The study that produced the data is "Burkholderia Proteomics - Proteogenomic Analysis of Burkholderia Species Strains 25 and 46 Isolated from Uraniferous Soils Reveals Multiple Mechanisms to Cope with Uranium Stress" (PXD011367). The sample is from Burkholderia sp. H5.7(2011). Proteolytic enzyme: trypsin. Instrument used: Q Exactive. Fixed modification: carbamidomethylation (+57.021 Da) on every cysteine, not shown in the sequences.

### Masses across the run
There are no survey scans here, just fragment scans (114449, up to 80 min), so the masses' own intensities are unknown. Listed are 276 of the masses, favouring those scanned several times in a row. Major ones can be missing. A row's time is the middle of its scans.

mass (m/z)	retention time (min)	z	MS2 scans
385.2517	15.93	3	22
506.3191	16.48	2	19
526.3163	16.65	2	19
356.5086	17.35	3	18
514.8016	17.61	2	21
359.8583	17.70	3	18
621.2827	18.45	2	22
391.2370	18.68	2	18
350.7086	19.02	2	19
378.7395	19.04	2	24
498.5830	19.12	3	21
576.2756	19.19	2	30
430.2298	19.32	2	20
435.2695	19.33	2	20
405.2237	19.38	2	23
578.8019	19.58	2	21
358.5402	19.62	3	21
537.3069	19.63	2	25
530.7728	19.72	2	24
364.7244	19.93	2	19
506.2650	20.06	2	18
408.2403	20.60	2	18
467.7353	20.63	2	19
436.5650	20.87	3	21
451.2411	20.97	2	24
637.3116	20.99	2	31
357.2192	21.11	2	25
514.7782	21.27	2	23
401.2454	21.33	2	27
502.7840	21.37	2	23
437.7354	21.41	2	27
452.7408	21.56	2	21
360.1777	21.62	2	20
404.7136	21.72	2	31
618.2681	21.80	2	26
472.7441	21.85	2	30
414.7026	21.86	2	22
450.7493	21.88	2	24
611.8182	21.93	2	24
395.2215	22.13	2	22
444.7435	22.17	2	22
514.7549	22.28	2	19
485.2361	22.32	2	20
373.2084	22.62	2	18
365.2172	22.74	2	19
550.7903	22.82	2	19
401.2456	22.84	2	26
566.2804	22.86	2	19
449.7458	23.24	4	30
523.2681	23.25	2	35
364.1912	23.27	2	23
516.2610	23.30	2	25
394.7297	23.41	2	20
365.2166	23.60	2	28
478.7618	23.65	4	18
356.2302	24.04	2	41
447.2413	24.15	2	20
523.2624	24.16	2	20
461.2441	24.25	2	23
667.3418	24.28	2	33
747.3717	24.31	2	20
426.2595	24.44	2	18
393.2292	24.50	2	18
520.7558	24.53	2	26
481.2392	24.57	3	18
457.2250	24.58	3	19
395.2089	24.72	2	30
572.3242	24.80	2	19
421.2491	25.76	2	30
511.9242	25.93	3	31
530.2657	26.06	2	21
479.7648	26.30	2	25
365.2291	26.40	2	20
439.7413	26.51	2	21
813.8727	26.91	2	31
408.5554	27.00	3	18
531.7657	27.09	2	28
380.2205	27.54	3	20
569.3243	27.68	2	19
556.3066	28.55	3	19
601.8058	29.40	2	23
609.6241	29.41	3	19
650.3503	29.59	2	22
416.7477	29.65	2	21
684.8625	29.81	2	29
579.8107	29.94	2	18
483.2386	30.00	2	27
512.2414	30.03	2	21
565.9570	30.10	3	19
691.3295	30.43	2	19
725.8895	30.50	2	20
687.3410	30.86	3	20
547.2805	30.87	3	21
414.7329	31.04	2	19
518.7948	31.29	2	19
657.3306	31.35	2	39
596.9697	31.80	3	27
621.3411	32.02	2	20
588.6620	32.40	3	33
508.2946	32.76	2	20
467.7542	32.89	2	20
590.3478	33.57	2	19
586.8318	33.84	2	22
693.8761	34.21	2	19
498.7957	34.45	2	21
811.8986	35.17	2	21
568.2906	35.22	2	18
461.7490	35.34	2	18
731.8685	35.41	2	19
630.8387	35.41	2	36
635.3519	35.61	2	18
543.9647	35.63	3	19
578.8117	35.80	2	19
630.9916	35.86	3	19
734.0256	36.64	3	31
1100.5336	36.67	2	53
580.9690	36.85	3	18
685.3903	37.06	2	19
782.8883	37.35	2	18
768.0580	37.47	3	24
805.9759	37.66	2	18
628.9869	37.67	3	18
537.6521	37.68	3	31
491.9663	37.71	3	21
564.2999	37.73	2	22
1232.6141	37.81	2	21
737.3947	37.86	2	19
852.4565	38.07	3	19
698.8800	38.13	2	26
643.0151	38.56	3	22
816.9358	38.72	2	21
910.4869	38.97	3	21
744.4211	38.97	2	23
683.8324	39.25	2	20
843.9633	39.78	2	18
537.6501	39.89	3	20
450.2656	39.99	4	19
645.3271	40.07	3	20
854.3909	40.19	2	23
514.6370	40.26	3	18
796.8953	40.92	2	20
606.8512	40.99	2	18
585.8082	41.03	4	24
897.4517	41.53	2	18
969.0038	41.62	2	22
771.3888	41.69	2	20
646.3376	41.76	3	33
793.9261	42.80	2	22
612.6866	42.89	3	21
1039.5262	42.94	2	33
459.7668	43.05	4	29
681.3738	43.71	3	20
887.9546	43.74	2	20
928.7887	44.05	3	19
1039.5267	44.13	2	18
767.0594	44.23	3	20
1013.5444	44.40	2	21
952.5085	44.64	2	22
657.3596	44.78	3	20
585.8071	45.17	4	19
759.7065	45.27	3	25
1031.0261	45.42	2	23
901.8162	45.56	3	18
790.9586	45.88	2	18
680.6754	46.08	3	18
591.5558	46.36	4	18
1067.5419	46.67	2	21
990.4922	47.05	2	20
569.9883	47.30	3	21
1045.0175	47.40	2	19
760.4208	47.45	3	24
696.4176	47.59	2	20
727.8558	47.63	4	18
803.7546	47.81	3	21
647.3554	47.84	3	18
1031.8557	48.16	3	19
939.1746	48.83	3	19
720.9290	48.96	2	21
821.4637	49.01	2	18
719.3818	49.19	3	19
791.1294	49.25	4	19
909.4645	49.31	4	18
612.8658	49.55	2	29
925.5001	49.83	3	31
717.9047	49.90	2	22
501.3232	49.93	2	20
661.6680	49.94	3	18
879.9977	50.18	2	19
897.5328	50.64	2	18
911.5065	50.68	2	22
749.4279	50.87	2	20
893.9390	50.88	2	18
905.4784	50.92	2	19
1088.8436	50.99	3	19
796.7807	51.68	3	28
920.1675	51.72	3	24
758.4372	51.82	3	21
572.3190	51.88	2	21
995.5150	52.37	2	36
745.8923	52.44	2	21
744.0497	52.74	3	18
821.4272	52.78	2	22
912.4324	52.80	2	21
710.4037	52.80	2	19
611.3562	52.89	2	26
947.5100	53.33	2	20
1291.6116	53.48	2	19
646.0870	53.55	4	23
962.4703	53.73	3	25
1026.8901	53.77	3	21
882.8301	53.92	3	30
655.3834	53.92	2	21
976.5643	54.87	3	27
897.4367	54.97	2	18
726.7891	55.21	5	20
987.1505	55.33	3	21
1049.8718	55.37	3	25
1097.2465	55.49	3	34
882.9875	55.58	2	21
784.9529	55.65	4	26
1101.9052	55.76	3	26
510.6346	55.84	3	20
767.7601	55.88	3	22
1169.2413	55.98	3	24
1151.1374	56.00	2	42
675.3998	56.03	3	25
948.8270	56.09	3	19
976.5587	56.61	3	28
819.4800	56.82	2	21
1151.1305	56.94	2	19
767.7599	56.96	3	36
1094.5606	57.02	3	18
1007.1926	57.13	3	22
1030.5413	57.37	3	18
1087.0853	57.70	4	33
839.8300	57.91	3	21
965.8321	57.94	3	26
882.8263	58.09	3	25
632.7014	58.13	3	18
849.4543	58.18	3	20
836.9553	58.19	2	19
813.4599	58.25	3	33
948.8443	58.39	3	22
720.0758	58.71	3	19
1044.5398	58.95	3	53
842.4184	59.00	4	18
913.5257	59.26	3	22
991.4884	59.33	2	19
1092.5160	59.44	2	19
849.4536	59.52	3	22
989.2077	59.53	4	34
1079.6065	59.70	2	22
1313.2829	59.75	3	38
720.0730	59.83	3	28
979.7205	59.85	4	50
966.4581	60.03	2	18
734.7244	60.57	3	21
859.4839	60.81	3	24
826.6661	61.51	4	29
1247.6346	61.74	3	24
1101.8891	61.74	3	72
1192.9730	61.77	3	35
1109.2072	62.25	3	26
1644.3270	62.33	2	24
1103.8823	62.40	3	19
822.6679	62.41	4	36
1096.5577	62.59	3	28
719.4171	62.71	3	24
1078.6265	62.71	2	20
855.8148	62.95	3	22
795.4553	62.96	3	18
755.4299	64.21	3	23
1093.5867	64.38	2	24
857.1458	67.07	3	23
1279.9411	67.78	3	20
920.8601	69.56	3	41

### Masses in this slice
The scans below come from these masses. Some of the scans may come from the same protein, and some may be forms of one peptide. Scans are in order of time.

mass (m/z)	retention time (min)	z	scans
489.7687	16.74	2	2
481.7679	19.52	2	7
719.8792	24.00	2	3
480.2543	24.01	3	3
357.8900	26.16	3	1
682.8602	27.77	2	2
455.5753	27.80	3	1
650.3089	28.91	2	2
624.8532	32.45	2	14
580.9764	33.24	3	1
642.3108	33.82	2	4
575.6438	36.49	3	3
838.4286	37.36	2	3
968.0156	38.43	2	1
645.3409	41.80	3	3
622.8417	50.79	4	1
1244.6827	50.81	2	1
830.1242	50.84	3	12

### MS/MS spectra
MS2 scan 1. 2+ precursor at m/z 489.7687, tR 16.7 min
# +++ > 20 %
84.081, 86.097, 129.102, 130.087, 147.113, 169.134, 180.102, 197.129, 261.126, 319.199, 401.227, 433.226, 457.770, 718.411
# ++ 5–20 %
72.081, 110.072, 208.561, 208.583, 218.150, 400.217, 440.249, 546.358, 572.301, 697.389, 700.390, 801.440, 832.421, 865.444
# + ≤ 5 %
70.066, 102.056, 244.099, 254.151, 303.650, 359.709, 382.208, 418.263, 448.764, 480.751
Ions assigned:
ion	m/z
y1	147.113
y2	218.150
y3	319.199
y4	418.263
y5	546.358
y7	718.411
y7(2+)	359.709
y8	865.444
y8(2+)	433.226
b2	261.126
b8	832.421
y1-H2O	129.102
y1-NH3	130.087
y7-H2O	700.390
y8-CH4SO(2+)	401.227
b2-CH4SO	197.129
b3-CH4SO	254.151
b7-CH4SO	697.389
p-CH4SO(2+)	457.770
int. GDKV	400.217
immonium V	72.081
immonium K-NH3	84.081
immonium L/I	86.097
Best candidate: LM[Oxidation]GDKVTAK (very strong, 99%)
Source protein: Biotin carboxylase (BW685_06870, A0A102I5D6, Burkholderia ubonensis)

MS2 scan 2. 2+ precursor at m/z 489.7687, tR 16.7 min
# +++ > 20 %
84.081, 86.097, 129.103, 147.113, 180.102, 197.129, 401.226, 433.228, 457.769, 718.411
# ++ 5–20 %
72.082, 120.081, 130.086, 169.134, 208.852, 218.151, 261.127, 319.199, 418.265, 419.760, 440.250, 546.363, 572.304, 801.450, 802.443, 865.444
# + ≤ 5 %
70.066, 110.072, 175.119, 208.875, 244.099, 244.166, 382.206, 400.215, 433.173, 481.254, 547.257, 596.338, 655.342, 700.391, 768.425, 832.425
The same precursor as scan 1 and at about the same time. Recurring here: that scan's y1, y2, y3, y4, y5, y7, y8 and y8(2+).
Ions assigned:
ion	m/z
y1	147.113
y2	218.151
y3	319.199
y4	418.265
y5	546.363
y7	718.411
y8	865.444
y8(2+)	433.228
b2	261.127
b4	433.173
b8	832.425
y1-H2O	129.103
y1-NH3	130.086
y7-H2O	700.391
y8-CH4SO	801.450
y8-CH4SO(2+)	401.226
b2-CH4SO	197.129
b6-CH4SO	596.338
b8-CH4SO	768.425
p-CH4SO(2+)	457.769
p-NH3(2+)	481.254
immonium V	72.082
immonium K-NH3	84.081
immonium L/I	86.097
Best candidate: LM[Oxidation]GDKVTAK (very strong, 99%)
Source protein: Biotin carboxylase (BW685_06870, A0A102I5D6, Burkholderia ubonensis)

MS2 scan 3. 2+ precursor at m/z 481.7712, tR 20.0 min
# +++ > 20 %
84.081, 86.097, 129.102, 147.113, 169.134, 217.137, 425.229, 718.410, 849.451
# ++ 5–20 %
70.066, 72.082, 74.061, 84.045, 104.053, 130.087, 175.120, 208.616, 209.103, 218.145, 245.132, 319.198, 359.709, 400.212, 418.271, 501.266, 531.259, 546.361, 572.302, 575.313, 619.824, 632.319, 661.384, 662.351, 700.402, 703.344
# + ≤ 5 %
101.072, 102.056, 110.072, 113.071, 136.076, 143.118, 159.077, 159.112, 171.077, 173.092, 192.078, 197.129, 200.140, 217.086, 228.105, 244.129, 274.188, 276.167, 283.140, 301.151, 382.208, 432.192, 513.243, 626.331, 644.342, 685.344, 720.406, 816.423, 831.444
Against scan 1, this peptide measures about 16.00 Da lighter. Shared peaks include scan 1's y1, y3, y4, y5, y7 and y7(2+). Moved by the same mass, divided by the ion's charge: scan 1's b2 to 245.132, b8 to 816.423, y8 to 849.451, y8(2+) to 425.229.
Ions assigned:
ion	m/z
y1	147.113
y3	319.198
y4	418.271
y5	546.361
y6	661.384
y7	718.410
y7(2+)	359.709
y8	849.451
y8(2+)	425.229
b2	245.132
b6	644.342
b8	816.423
y1-H2O	129.102
y1-NH3	130.087
y2-H2O	200.140
y7-H2O	700.402
y8-H2O	831.444
b6-H2O	626.331
a2	217.137
int. TA	173.092
int. DK	244.129
int. GDK	301.151
int. MGDK	432.192
immonium V	72.082
immonium T	74.061
immonium K-NH3	84.081
immonium L/I	86.097
immonium M	104.053
Best candidate: LMGDKVTAK (very strong, 99%)
Source protein: Biotin carboxylase (BW685_06870, A0A102I5D6, Burkholderia ubonensis)

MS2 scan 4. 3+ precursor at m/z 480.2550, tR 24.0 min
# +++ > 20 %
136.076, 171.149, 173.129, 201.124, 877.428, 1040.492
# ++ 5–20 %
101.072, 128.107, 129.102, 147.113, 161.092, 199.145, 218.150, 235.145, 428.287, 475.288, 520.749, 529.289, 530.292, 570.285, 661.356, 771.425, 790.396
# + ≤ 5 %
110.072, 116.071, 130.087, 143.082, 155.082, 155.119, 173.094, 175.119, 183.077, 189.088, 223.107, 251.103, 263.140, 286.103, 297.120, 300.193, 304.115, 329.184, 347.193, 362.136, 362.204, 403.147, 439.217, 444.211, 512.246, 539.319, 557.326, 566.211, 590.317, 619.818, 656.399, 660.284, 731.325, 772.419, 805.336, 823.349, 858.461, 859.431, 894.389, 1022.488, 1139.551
Ions assigned:
ion	m/z
y1	147.113
y2	218.150
y3	347.193
y4	475.288
y5	590.317
y6	661.356
y7	790.396
y8	877.428
y8(2+)	439.217
y9	1040.492
y9(2+)	520.749
y10	1139.551
y10(2+)	570.285
y11(2+)	619.818
b2	201.124
b3	300.193
y1-H2O	129.102
y1-NH3	130.087
y3-H2O	329.184
y9-H2O	1022.488
a2	173.129
int. VV-CO	171.149
int. VV	199.145
int. YS-CO	223.107
int. VY-CO	235.145
int. YS	251.103
int. VY	263.140
int. SEAD	403.147
int. EADK	444.211
immonium Y	136.076
Best candidate: TVVVYSEADKEAK (very strong, 99%)
Source protein: Biotin carboxylase (BW685_06870, A0A102I5D6, Burkholderia ubonensis)

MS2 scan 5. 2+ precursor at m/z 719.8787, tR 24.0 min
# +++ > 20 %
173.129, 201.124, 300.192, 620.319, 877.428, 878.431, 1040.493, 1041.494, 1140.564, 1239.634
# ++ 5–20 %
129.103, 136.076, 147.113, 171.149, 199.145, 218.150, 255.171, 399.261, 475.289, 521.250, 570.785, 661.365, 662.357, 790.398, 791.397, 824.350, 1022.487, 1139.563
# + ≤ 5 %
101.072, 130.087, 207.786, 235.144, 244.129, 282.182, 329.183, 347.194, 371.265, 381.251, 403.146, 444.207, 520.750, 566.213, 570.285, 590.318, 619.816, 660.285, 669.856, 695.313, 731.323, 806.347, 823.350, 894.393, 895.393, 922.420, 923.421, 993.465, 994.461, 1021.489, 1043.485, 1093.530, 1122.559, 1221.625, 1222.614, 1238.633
Same neutral mass as scan 4, at another charge and at about the same time. The peaks in common include that scan's y5, y7, y8, y9, y9(2+), y10, y10(2+) and y11(2+).
Ions assigned:
ion	m/z
y1	147.113
y2	218.150
y3	347.194
y4	475.289
y5	590.318
y7	790.398
y8	877.428
y9	1040.493
y9(2+)	520.750
y10	1139.563
y10(2+)	570.285
y11	1238.633
y11(2+)	619.816
b2	201.124
b3	300.192
b4	399.261
y1-H2O	129.103
y1-NH3	130.087
y3-H2O	329.183
y9-H2O	1022.487
b3-H2O	282.182
b4-H2O	381.251
a2	173.129
a4	371.265
int. VV-CO	171.149
int. VV	199.145
int. DK	244.129
int. SEAD	403.146
int. EADK	444.207
immonium Y	136.076
Best candidate: TVVVYSEADKEAK (very strong, 99%)
Source protein: Biotin carboxylase (BW685_06870, A0A102I5D6, Burkholderia ubonensis)

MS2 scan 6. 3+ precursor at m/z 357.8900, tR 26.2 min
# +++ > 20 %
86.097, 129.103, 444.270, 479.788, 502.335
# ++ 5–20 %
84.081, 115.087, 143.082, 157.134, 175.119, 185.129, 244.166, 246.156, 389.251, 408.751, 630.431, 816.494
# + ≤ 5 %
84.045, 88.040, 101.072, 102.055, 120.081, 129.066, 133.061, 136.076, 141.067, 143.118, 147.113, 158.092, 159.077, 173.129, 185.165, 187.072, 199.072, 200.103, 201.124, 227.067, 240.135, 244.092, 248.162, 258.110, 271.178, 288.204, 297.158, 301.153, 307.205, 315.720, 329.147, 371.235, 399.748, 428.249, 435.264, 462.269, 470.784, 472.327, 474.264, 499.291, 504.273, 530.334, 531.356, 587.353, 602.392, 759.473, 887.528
Ions assigned:
ion	m/z
y1	175.119
y2	288.204
y3	389.251
y4	502.335
y5	630.431
y5(2+)	315.720
y6	759.473
y7	816.494
y7(2+)	408.751
y8	887.528
y8(2+)	444.270
y9(2+)	479.788
b2	185.129
y1-NH3	158.092
y2-NH3	271.178
y5-NH3(2+)	307.205
y7-H2O(2+)	399.748
y8-H2O(2+)	435.264
y9-H2O(2+)	470.784
a2	157.134
int. AG-CO	101.072
int. AA-CO	115.087
int. AG	129.066
int. AA	143.082
int. GE-CO	159.077
int. GE	187.072
int. AAG	200.103
int. AGE	258.110
int. AAGE	329.147
int. GEKL	428.249
immonium E-H2O	84.045
immonium K-NH3	84.081
immonium L/I	86.097
immonium E	102.055
Best candidate: IAAGEKLTLR (very strong, 99%)
Source protein: Biotin carboxylase (BW685_06870, A0A102I5D6, Burkholderia ubonensis)

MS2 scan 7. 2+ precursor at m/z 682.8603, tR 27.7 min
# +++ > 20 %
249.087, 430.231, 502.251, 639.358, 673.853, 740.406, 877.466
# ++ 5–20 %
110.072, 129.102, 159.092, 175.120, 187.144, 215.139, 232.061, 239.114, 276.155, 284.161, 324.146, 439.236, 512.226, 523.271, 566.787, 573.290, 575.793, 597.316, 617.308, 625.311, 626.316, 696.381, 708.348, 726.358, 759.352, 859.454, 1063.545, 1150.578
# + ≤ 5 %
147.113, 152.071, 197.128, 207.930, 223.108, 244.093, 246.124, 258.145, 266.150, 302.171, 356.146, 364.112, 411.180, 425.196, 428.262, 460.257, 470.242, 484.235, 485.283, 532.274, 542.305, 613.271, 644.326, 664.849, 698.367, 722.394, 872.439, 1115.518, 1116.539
Ions assigned:
ion	m/z
y1	175.120
y4	428.262
y5	485.283
y6	542.305
y7	639.358
y8	740.406
y9	877.466
y9(2+)	439.236
y10	1063.545
y10(2+)	532.274
y11	1150.578
y11(2+)	575.793
y12(2+)	626.316
b2	215.139
b3	302.171
b5	625.311
b6	726.358
y8-H2O	722.394
y9-H2O	859.454
y9-H2O(2+)	430.231
y10-H2O(2+)	523.271
y11-H2O(2+)	566.787
y12-H2O(2+)	617.308
b2-H2O	197.128
b3-H2O	284.161
b4-H2O	470.242
b6-H2O	708.348
a2	187.144
a5	597.316
a6	698.367
p-H2O(2+)	673.853
int. HT	239.114
int. WH	324.146
int. SWH	411.180
int. WHT	425.196
int. TSWH	512.226
immonium H	110.072
immonium W	159.092
Best candidate: ITSWHTPGGPGVR (very strong, 99%)
Source protein: Biotin carboxylase (BW685_06870, A0A102I5D6, Burkholderia ubonensis)

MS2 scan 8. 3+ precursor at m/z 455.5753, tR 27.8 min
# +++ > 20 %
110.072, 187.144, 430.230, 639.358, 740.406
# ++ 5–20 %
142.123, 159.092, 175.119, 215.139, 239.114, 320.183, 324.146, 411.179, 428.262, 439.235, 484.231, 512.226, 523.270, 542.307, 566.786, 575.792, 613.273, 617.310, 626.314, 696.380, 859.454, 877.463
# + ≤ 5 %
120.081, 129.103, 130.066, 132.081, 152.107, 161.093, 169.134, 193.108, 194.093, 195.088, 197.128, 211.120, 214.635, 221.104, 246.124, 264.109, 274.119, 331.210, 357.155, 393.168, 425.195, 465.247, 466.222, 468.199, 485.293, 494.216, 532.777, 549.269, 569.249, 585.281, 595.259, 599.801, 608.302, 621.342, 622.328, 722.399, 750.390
The same neutral mass as scan 7, in a different charge state and at about the same time. The peaks in common include scan 7's y4, y6, y7, y8, y9, y9(2+), y11(2+) and y12(2+).
Ions assigned:
ion	m/z
y1	175.119
y3	331.210
y4	428.262
y4(2+)	214.635
y6	542.307
y7	639.358
y7(2+)	320.183
y8	740.406
y9	877.463
y9(2+)	439.235
y11(2+)	575.792
y12(2+)	626.314
b2	215.139
y7-NH3	622.328
y8-H2O	722.399
y9-H2O	859.454
y9-H2O(2+)	430.230
y10-H2O(2+)	523.270
y11-H2O(2+)	566.786
y12-H2O(2+)	617.310
b2-H2O	197.128
a2	187.144
int. HT-CO	211.120
int. HT-H2O	221.104
int. HT	239.114
int. SW-CO	246.124
int. SW	274.119
int. WH	324.146
int. SWH-H2O	393.168
int. SWH	411.179
int. WHT	425.195
int. PGGPGV	465.247
int. TSWH	512.226
immonium H	110.072
immonium W	159.092
Best candidate: ITSWHTPGGPGVR (very strong, 99%)
Source protein: Biotin carboxylase (BW685_06870, A0A102I5D6, Burkholderia ubonensis)

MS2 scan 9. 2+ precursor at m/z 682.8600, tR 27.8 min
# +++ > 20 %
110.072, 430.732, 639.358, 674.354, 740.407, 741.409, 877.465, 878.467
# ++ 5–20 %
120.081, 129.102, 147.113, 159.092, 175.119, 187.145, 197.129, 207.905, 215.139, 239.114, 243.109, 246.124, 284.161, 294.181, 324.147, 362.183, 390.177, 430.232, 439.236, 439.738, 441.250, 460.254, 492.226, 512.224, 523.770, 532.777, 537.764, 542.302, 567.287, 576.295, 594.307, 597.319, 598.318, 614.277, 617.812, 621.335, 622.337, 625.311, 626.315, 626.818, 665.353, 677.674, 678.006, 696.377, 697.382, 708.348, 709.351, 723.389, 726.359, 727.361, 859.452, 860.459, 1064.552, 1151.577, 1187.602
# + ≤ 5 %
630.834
The same precursor as scan 7 and at about the same time. The peaks in common include that scan's b6, y1, y6, y7, y8, y9, y9(2+) and y12(2+).
Ions assigned:
ion	m/z
y1	175.119
y6	542.302
y7	639.358
y8	740.407
y9	877.465
y9(2+)	439.236
y12(2+)	626.315
b2	215.139
b5	625.311
b6	726.359
y7-NH3	622.337
y9-H2O	859.452
y9-H2O(2+)	430.232
b2-H2O	197.129
b3-H2O	284.161
b6-H2O	708.348
a2	187.145
a5	597.319
int. HT	239.114
int. WH	324.147
int. TSWH	512.224
immonium H	110.072
immonium W	159.092
y12(2+)+i	626.818
Best candidate: ITSWHTPGGPGVR (very strong, 99%)
Source protein: Biotin carboxylase (BW685_06870, A0A102I5D6, Burkholderia ubonensis)

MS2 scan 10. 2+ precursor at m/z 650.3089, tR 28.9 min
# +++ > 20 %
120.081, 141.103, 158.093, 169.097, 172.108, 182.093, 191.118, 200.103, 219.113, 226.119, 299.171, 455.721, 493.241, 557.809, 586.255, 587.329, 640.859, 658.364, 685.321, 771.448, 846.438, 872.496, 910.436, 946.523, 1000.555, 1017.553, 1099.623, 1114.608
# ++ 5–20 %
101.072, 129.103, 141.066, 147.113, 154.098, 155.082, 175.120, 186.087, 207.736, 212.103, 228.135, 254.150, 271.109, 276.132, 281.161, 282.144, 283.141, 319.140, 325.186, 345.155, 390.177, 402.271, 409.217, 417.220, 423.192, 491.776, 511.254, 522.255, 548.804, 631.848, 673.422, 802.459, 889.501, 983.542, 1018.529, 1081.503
Ions assigned:
ion	m/z
y1	147.113
y3	423.192
y4	586.255
y5	685.321
y7	910.436
y7(2+)	455.721
y9	1081.503
b2	219.113
b3	276.132
b4	390.177
y1-H2O	129.103
y4-CH4SO	522.255
y7-CH4SO	846.438
a2	191.118
int. FGN	319.140
int. PQV	325.186
immonium Q	101.072
immonium F	120.081
Best candidate: AFGNPQVYM[Oxidation]EK (very strong, 99%)
Source protein: Biotin carboxylase (BW685_06870, A0A102I5D6, Burkholderia ubonensis)
Probable second peptide in the scan: NAPAGSETAVAALK (2+), giving b2 186.087, b3 283.141, y4 402.271, y7 673.422, y9 889.501, y10 946.523, y11 1017.553, y12 1114.608

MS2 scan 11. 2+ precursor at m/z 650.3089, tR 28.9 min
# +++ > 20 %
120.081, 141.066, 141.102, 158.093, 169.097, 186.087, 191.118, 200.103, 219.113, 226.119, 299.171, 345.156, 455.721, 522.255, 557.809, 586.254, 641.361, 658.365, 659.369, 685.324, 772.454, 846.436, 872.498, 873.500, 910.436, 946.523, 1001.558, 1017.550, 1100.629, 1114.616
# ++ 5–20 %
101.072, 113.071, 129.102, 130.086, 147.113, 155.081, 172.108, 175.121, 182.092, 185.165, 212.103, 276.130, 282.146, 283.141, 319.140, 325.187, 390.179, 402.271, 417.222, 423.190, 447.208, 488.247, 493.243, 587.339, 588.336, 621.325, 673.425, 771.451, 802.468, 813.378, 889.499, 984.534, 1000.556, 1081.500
Same precursor as scan 10 and at about the same time. Recurring here: scan 10's b4, y1, y3, y4, y5, y7, y7(2+) and y9.
Ions assigned:
ion	m/z
y1	147.113
y3	423.190
y4	586.254
y5	685.324
y6	813.378
y7	910.436
y7(2+)	455.721
y9	1081.500
b2	219.113
b4	390.179
y1-H2O	129.102
y1-NH3	130.086
y4-CH4SO	522.255
y5-CH4SO	621.325
y7-CH4SO	846.436
y7-NH3(2+)	447.208
a2	191.118
int. FGN	319.140
int. PQV	325.187
immonium Q	101.072
immonium F	120.081
Best candidate: AFGNPQVYM[Oxidation]EK (very strong, 99%)
Source protein: Biotin carboxylase (BW685_06870, A0A102I5D6, Burkholderia ubonensis)
Probable second peptide in the scan: NAPAGSETAVAALK (2+), giving b2 186.087, b3 283.141, y4 402.271, y7 673.425, y8 802.468, y9 889.499, y10 946.523, y12 1114.616

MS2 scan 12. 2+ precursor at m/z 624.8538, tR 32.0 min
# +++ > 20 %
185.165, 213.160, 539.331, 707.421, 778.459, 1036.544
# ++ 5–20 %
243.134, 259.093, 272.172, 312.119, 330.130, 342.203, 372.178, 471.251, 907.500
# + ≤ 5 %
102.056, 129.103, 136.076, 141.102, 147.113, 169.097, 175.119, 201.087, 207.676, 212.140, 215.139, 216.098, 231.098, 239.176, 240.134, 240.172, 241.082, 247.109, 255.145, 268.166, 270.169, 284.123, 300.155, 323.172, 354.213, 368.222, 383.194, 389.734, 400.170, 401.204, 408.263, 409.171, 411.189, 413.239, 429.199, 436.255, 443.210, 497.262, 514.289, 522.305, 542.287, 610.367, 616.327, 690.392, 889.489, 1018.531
Ions assigned:
ion	m/z
y1	175.119
y2	272.172
y5	539.331
y6	610.367
y7	707.421
y7(2+)	354.213
y8	778.459
y8(2+)	389.734
y9	907.500
y10	1036.544
b2	213.160
b3	342.203
b5	542.287
y2-NH3	255.145
y5-NH3	522.305
y7-NH3	690.392
y9-H2O	889.489
y10-H2O	1018.531
a2	185.165
a5	514.289
int. AP-CO	141.102
int. AP	169.097
int. EA	201.087
int. IE-CO	215.139
int. EE-CO	231.098
int. APA	240.134
int. EE-H2O	241.082
int. IE	243.134
int. EE	259.093
int. PGI	268.166
int. EEA-H2O	312.119
int. PAPG	323.172
int. EEA	330.130
int. IEE	372.178
int. PAPGI	436.255
immonium E	102.056
Best candidate: VIEEAPAPGIPR (very strong, 99%)
Source protein: Biotin carboxylase (BW685_06870, A0A102I5D6, Burkholderia ubonensis)

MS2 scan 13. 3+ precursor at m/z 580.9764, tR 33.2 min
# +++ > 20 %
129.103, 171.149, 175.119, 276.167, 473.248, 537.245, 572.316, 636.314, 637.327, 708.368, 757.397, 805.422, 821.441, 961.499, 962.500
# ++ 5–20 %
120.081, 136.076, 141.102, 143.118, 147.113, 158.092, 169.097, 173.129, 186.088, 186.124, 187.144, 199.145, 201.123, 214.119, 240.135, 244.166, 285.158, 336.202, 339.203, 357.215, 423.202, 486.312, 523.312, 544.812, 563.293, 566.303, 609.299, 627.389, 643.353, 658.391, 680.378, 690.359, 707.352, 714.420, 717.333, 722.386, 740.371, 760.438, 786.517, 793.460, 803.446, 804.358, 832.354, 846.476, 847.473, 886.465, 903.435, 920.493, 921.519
Ions assigned:
ion	m/z
y1	175.119
y2	276.167
y3	423.202
y4	537.245
y5	636.314
y6	707.352
b2	199.145
b3	336.202
b6	637.327
b7	708.368
y1-NH3	158.092
y4-CH4SO	473.248
y5-CH4SO	572.316
y6-CH4SO	643.353
y7-CH4SO	757.397
y8-NH3	903.435
b7-H2O	690.359
b8-H2O	803.446
a2	171.149
a7	680.378
int. NA	186.088
int. VN-CO	186.124
int. VN	214.119
int. VNA	285.158
Best candidate: VVHTEAALVNAVNM[Oxidation]TR (very strong, 99%)
Source protein: Biotin carboxylase (BW685_06870, A0A102I5D6, Burkholderia ubonensis)

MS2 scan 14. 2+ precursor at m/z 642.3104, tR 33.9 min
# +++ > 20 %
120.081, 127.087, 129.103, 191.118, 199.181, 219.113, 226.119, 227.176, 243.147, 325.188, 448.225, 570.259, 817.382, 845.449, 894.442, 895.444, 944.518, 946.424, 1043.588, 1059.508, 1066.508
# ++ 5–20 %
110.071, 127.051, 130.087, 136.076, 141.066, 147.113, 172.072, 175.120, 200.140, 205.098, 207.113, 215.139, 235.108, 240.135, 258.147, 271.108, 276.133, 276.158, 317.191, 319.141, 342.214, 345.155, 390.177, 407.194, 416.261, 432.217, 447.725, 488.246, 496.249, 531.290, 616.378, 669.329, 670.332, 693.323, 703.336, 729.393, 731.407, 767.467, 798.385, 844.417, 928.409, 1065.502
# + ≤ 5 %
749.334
Against scan 10, the neutral mass is about 16.00 Da lighter. Shared peaks include that scan's b2, b3, b4 and y1. Moved by the same mass, divided by the ion's charge: that scan's y3 to 407.194, y4 to 570.259, y5 to 669.329, y7 to 894.442, y7(2+) to 447.725.
Ions assigned:
ion	m/z
y1	147.113
y2	276.158
y3	407.194
y4	570.259
y5	669.329
y7	894.442
y7(2+)	447.725
y9	1065.502
b2	219.113
b3	276.133
b4	390.177
y1-H2O	129.103
y1-NH3	130.087
y2-H2O	258.147
a2	191.118
int. FGN	319.141
int. PQV	325.188
immonium F	120.081
immonium Y	136.076
Best candidate: AFGNPQVYMEK (very strong, 99%)
Source protein: Biotin carboxylase (BW685_06870, A0A102I5D6, Burkholderia ubonensis)

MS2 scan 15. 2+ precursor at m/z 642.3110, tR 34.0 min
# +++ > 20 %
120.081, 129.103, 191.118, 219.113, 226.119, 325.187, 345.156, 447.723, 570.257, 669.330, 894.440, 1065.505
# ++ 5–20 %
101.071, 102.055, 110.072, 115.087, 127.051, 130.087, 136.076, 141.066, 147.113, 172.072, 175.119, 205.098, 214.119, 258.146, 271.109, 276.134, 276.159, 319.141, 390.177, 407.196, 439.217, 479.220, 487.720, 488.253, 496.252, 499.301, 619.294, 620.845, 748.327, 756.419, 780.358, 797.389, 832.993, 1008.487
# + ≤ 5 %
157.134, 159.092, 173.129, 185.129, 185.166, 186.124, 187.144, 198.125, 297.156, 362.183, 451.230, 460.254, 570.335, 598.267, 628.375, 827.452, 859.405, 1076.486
The same precursor as scan 14 and at about the same time. Shared peaks include scan 14's y1, y2, y3, y4, y5, y7, y7(2+) and y9.
Ions assigned:
ion	m/z
y1	147.113
y2	276.159
y3	407.196
y4	570.257
y5	669.330
y6	797.389
y7	894.440
y7(2+)	447.723
y8	1008.487
y9	1065.505
b2	219.113
b3	276.134
b4	390.177
y1-H2O	129.103
y1-NH3	130.087
y2-H2O	258.146
y6-NH3	780.358
b6-NH3	598.267
b8-H2O	859.405
a2	191.118
a4	362.183
int. GN	172.072
int. PQ-CO	198.125
int. FG	205.098
int. PQ	226.119
int. FGN	319.141
int. PQV	325.187
int. PQVY	488.253
int. PQVYM	619.294
immonium Q	101.071
immonium E	102.055
immonium F	120.081
immonium Y	136.076
Best candidate: AFGNPQVYMEK (very strong, 99%)
Source protein: Biotin carboxylase (BW685_06870, A0A102I5D6, Burkholderia ubonensis)

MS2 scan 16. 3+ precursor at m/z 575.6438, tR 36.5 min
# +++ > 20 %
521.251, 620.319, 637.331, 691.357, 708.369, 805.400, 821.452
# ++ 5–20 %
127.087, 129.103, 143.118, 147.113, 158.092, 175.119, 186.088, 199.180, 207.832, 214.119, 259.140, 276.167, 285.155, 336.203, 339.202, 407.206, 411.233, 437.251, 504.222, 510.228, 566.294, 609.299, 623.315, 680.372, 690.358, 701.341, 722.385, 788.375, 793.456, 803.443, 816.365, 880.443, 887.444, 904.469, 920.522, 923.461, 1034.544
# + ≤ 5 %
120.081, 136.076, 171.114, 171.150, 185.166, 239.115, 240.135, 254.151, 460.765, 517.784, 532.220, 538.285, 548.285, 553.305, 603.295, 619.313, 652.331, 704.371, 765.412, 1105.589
Compared with scan 13, the neutral mass is about 16.00 Da lighter. The peaks in common include scan 13's b3, b6, b7, y1 and y2. Moved by the same mass: scan 13's y3 to 407.206, y4 to 521.251, y5 to 620.319, y6 to 691.357.
Ions assigned:
ion	m/z
y1	175.119
y2	276.167
y3	407.206
y4	521.251
y5	620.319
y6	691.357
y7	805.400
y8	904.469
b3	336.203
b4	437.251
b5	566.294
b6	637.331
b7	708.369
b8	821.452
b8(2+)	411.233
b9	920.522
b9(2+)	460.765
b10(2+)	517.784
b11(2+)	553.305
y1-NH3	158.092
y2-NH3	259.140
y4-NH3	504.222
y5-NH3	603.295
y7-NH3	788.375
y8-NH3	887.444
b5-H2O	548.285
b7-H2O	690.358
b8-H2O	803.443
a2	171.150
a7	680.372
a8	793.456
int. AV-CO	143.118
int. AV	171.114
int. NA	186.088
int. VN	214.119
int. HT	239.115
int. VNA	285.155
Best candidate: VVHTEAALVNAVNMTR (very strong, 99%)
Source protein: Biotin carboxylase (BW685_06870, A0A102I5D6, Burkholderia ubonensis)

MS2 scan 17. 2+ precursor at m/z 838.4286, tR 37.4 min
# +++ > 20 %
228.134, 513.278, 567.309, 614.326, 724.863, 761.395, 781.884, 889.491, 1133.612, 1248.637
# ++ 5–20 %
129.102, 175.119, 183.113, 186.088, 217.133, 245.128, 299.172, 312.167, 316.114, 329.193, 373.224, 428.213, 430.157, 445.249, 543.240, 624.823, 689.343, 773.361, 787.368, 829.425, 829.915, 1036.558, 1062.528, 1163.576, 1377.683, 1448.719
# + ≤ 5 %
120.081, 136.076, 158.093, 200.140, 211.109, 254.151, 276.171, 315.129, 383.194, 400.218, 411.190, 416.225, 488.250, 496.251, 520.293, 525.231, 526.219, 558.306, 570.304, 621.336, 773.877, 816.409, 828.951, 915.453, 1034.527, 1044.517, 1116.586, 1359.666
Ions assigned:
ion	m/z
y1	175.119
y3	329.193
y4	416.225
y5	513.278
y6	614.326
y7	761.395
y8	889.491
y8(2+)	445.249
y9	1036.558
y10	1133.612
y10(2+)	567.309
y11	1248.637
y11(2+)	624.823
y12	1377.683
y12(2+)	689.343
y13	1448.719
y13(2+)	724.863
y14(2+)	781.884
b2	228.134
b3	299.172
b4	428.213
b5	543.240
b7	787.368
b8	915.453
b9	1062.528
b10	1163.576
y1-NH3	158.093
y3-NH3	312.167
y5-NH3	496.251
y10-NH3	1116.586
y10-H2O(2+)	558.306
y12-H2O	1359.666
b2-NH3	211.109
b4-NH3	411.190
b5-H2O	525.231
b5-NH3	526.219
b9-H2O	1044.517
a2	200.140
a4	400.218
a9	1034.527
p-H2O(2+)	829.425
p-NH3(2+)	829.915
int. NA	186.088
int. PF-CO	217.133
int. PF	245.128
int. FK	276.171
int. NAE	315.129
int. AED	316.114
int. PFK	373.224
int. TPSP	383.194
int. NAED	430.157
int. DPFK	488.250
int. PFKF	520.293
int. PFKFT	621.336
immonium F	120.081
Best candidate: INAEDPFKFTPSPGR (very strong, 99%)
Source protein: Biotin carboxylase (BW685_06870, A0A102I5D6, Burkholderia ubonensis)

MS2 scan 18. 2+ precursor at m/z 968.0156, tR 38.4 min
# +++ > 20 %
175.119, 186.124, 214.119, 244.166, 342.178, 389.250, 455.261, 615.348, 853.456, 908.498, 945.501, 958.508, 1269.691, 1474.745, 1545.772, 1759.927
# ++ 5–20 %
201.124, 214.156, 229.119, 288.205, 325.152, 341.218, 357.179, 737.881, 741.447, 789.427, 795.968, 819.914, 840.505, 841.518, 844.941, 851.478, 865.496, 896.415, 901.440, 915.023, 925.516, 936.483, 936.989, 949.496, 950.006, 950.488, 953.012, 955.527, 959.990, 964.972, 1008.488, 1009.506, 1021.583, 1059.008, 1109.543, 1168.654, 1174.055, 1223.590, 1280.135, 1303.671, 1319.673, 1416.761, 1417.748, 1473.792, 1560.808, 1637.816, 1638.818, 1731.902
Ions assigned:
ion	m/z
y1	175.119
y2	288.205
y3	389.250
y5	615.348
y8	925.516
y14(2+)	789.427
y15(2+)	853.456
b2	229.119
b3	357.179
b8	896.415
b9	1009.506
b12	1319.673
b14	1545.772
b16	1759.927
y7-NH3	851.478
y8-NH3	908.498
y9-NH3	1021.583
y10-NH3	1168.654
y11-NH3	1269.691
y12-NH3	1416.761
y13-NH3	1473.792
y14-NH3	1560.808
y15-NH3(2+)	844.941
a2	201.124
a16	1731.902
p-H2O(2+)	958.508
Best candidate: VEQSGFTFIGPRPETIR with an M+1 precursor (very strong, 99%)
Source protein: Biotin carboxylase (BW685_06870, A0A102I5D6, Burkholderia ubonensis)

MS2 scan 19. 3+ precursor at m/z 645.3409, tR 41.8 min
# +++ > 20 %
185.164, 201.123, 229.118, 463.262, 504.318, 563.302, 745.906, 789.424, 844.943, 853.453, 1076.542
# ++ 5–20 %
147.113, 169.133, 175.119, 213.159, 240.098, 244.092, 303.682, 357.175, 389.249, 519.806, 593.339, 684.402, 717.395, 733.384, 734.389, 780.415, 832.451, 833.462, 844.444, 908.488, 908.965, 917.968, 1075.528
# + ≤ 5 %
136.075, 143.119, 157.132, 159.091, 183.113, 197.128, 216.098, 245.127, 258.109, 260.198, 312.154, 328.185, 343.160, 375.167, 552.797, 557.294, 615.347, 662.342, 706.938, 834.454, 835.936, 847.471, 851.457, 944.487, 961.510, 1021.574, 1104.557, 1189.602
Ions assigned:
ion	m/z
y1	175.119
y3	389.249
y5	615.347
y8(2+)	463.262
y9(2+)	519.806
y10(2+)	593.339
y12(2+)	717.395
y13(2+)	745.906
y14(2+)	789.424
y15(2+)	853.453
y16(2+)	917.968
b2	229.118
b3	357.175
y8-NH3	908.488
y9-NH3	1021.574
y14-H2O(2+)	780.415
y15-H2O(2+)	844.444
y15-NH3(2+)	844.943
y16-H2O(2+)	908.965
a2	201.123
int. QS	216.098
int. EQ-H2O	240.098
int. EQ	258.109
Best candidate: VEQSGFTFIGPRPETIR (very strong, 99%)
Source protein: Biotin carboxylase (BW685_06870, A0A102I5D6, Burkholderia ubonensis)

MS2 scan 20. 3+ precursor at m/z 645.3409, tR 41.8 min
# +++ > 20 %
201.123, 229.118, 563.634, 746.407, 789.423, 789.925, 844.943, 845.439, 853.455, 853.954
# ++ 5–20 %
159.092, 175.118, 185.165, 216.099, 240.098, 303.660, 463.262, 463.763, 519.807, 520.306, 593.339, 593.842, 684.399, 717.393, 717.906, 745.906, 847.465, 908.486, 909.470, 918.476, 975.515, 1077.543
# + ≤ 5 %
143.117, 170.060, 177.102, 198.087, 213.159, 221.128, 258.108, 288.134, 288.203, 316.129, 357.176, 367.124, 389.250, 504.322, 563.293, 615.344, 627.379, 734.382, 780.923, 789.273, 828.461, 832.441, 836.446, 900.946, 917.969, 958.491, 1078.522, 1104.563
Same precursor as scan 19 and at about the same time. Recurring here: scan 19's y8(2+), y9(2+), y10(2+), y12(2+), y13(2+), y14(2+), y15(2+) and y16(2+).
Ions assigned:
ion	m/z
y1	175.118
y2	288.203
y3	389.250
y5	615.344
y8(2+)	463.262
y9(2+)	519.807
y10(2+)	593.339
y12(2+)	717.393
y13(2+)	745.906
y14(2+)	789.423
y15(2+)	853.455
y16(2+)	917.969
b2	229.118
b3	357.176
y8-NH3	908.486
y15-NH3(2+)	844.943
y16-NH3(2+)	909.470
a2	201.123
y8(2+)+i	463.763
y15-NH3(2+)+i	845.439
Best candidate: VEQSGFTFIGPRPETIR (very strong, 99%)
Source protein: Biotin carboxylase (BW685_06870, A0A102I5D6, Burkholderia ubonensis)

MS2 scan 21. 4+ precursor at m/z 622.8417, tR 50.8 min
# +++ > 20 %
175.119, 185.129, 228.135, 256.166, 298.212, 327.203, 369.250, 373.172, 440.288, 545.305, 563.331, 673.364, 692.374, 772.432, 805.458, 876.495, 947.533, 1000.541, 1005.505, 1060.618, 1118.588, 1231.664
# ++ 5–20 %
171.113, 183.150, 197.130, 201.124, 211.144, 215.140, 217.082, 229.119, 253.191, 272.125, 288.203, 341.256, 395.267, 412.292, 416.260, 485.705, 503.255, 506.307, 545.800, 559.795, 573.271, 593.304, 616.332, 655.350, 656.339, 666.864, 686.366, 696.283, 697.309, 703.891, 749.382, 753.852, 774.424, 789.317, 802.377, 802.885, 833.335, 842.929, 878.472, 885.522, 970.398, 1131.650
Ions assigned:
ion	m/z
y1	175.119
y2	288.203
y3	416.260
y4	545.305
y5	673.364
y6	772.432
y7	885.522
y8	1000.541
b2	228.135
b3	327.203
b5	593.304
b9	1005.505
b9(2+)	503.255
b10	1118.588
b10(2+)	559.795
b11	1231.664
b11(2+)	616.332
b12(2+)	666.864
y5-H2O	655.350
y5-NH3	656.339
b13-H2O(2+)	686.366
int. GVD	272.125
int. TGVD	373.172
Best candidate: VQVEHPVSELITGVDIVQEQIR (very strong, 98%)
Source protein: Biotin carboxylase (BW685_06870, A0A102I5D6, Burkholderia ubonensis)

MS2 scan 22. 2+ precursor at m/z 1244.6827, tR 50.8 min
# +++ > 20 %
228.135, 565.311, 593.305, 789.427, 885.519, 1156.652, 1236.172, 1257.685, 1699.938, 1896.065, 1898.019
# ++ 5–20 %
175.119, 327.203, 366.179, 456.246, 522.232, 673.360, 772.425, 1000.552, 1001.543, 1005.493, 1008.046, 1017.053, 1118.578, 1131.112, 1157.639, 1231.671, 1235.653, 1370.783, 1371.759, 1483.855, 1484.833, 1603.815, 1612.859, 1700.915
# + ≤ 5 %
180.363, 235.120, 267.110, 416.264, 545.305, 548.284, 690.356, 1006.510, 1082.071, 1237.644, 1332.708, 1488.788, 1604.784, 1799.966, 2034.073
The same neutral mass as scan 21, at another charge and at about the same time. Shared peaks include scan 21's b11, y1, y3, y4, y5, y6, y7 and y8.
Ions assigned:
ion	m/z
y1	175.119
y3	416.264
y4	545.305
y5	673.360
y6	772.425
y7	885.519
y8	1000.552
y10	1156.652
y11	1257.685
y12	1370.783
y13	1483.855
y14	1612.859
y15	1699.938
y17	1896.065
y18(2+)	1017.053
y20(2+)	1131.112
b2	228.135
b3	327.203
b4	456.246
b5	593.305
b6	690.356
b7	789.427
b9	1005.493
b10	1118.578
b11	1231.671
b12	1332.708
b14	1488.788
b15	1603.815
b21(2+)	1157.639
y18-H2O(2+)	1008.046
a5	565.311
p-H2O(2+)	1235.653
p-NH3(2+)	1236.172
int. HP	235.120
int. EH	267.110
int. VEH	366.179
Best candidate: VQVEHPVSELITGVDIVQEQIR (very strong, 99%)
Source protein: Biotin carboxylase (BW685_06870, A0A102I5D6, Burkholderia ubonensis)

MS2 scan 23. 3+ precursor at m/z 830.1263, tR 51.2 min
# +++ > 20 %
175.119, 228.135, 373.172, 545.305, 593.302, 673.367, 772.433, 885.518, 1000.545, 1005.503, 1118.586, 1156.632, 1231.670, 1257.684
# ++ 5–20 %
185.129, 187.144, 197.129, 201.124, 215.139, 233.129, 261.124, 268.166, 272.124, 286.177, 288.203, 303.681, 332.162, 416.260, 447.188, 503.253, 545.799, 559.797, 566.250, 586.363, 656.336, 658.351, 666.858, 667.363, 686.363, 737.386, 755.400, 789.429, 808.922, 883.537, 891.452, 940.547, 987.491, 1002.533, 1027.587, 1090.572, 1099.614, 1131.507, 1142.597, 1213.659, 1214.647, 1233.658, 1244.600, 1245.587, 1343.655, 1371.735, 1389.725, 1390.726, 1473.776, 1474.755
The same neutral mass as scan 22, in a different charge state and at about the same time. Recurring here: that scan's y3, y4, y5, y6, y7, y8, y10 and y11.
Ions assigned:
ion	m/z
y1	175.119
y2	288.203
y3	416.260
y4	545.305
y5	673.367
y6	772.433
y7	885.518
y8	1000.545
y9	1099.614
y10	1156.632
y11	1257.684
b2	228.135
b5	593.302
b7	789.429
b9	1005.503
b9(2+)	503.253
b10	1118.586
b10(2+)	559.797
b11	1231.670
b12(2+)	666.858
b13	1389.725
y5-NH3	656.336
y6-NH3	755.400
b9-H2O	987.491
b11-H2O	1213.659
b11-NH3	1214.647
b12-NH3(2+)	658.351
b13-H2O	1371.735
b13-H2O(2+)	686.363
int. IT-CO	187.144
int. PV	197.129
int. IT	215.139
int. GVD	272.124
int. TGVD	373.172
b12(2+)+i	667.363
b13+i	1390.726
Best candidate: VQVEHPVSELITGVDIVQEQIR (very strong, 99%)
Source protein: Biotin carboxylase (BW685_06870, A0A102I5D6, Burkholderia ubonensis)

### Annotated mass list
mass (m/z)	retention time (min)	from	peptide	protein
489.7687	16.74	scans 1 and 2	LM[Oxidation]GDKVTAK	Biotin carboxylase (A0A102I5D6)
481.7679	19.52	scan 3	LMGDKVTAK	Biotin carboxylase (A0A102I5D6)
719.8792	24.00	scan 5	TVVVYSEADKEAK	Biotin carboxylase (A0A102I5D6)
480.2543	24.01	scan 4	TVVVYSEADKEAK	Biotin carboxylase (A0A102I5D6)
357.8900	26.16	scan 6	IAAGEKLTLR	Biotin carboxylase (A0A102I5D6)
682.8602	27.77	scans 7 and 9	ITSWHTPGGPGVR	Biotin carboxylase (A0A102I5D6)
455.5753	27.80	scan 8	ITSWHTPGGPGVR	Biotin carboxylase (A0A102I5D6)
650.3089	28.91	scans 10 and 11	AFGNPQVYM[Oxidation]EK	Biotin carboxylase (A0A102I5D6)
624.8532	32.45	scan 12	VIEEAPAPGIPR	Biotin carboxylase (A0A102I5D6)
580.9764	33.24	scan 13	VVHTEAALVNAVNM[Oxidation]TR	Biotin carboxylase (A0A102I5D6)
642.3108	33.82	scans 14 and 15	AFGNPQVYMEK	Biotin carboxylase (A0A102I5D6)
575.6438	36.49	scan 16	VVHTEAALVNAVNMTR	Biotin carboxylase (A0A102I5D6)
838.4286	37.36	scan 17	INAEDPFKFTPSPGR	Biotin carboxylase (A0A102I5D6)
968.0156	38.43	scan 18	VEQSGFTFIGPRPETIR with an M+1 precursor	Biotin carboxylase (A0A102I5D6)
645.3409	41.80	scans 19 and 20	VEQSGFTFIGPRPETIR	Biotin carboxylase (A0A102I5D6)
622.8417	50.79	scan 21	VQVEHPVSELITGVDIVQEQIR	Biotin carboxylase (A0A102I5D6)
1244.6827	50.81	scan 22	VQVEHPVSELITGVDIVQEQIR	Biotin carboxylase (A0A102I5D6)
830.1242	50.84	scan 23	VQVEHPVSELITGVDIVQEQIR	Biotin carboxylase (A0A102I5D6)

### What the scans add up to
- Scans 1, 2, 3, 4, 5, 6, 7, 8, 9, 10, 11, 12, 13, 14, 15, 16, 17, 18, 19, 20, 21, 22 and 23: 10 peptides of Biotin carboxylase (BW685_06870, A0A102I5D6, Burkholderia ubonensis). These scans cover residues 28-40, 95-120, 171-186, 192-202, 239-250, 293-324 and 339-366 of its 455 residues.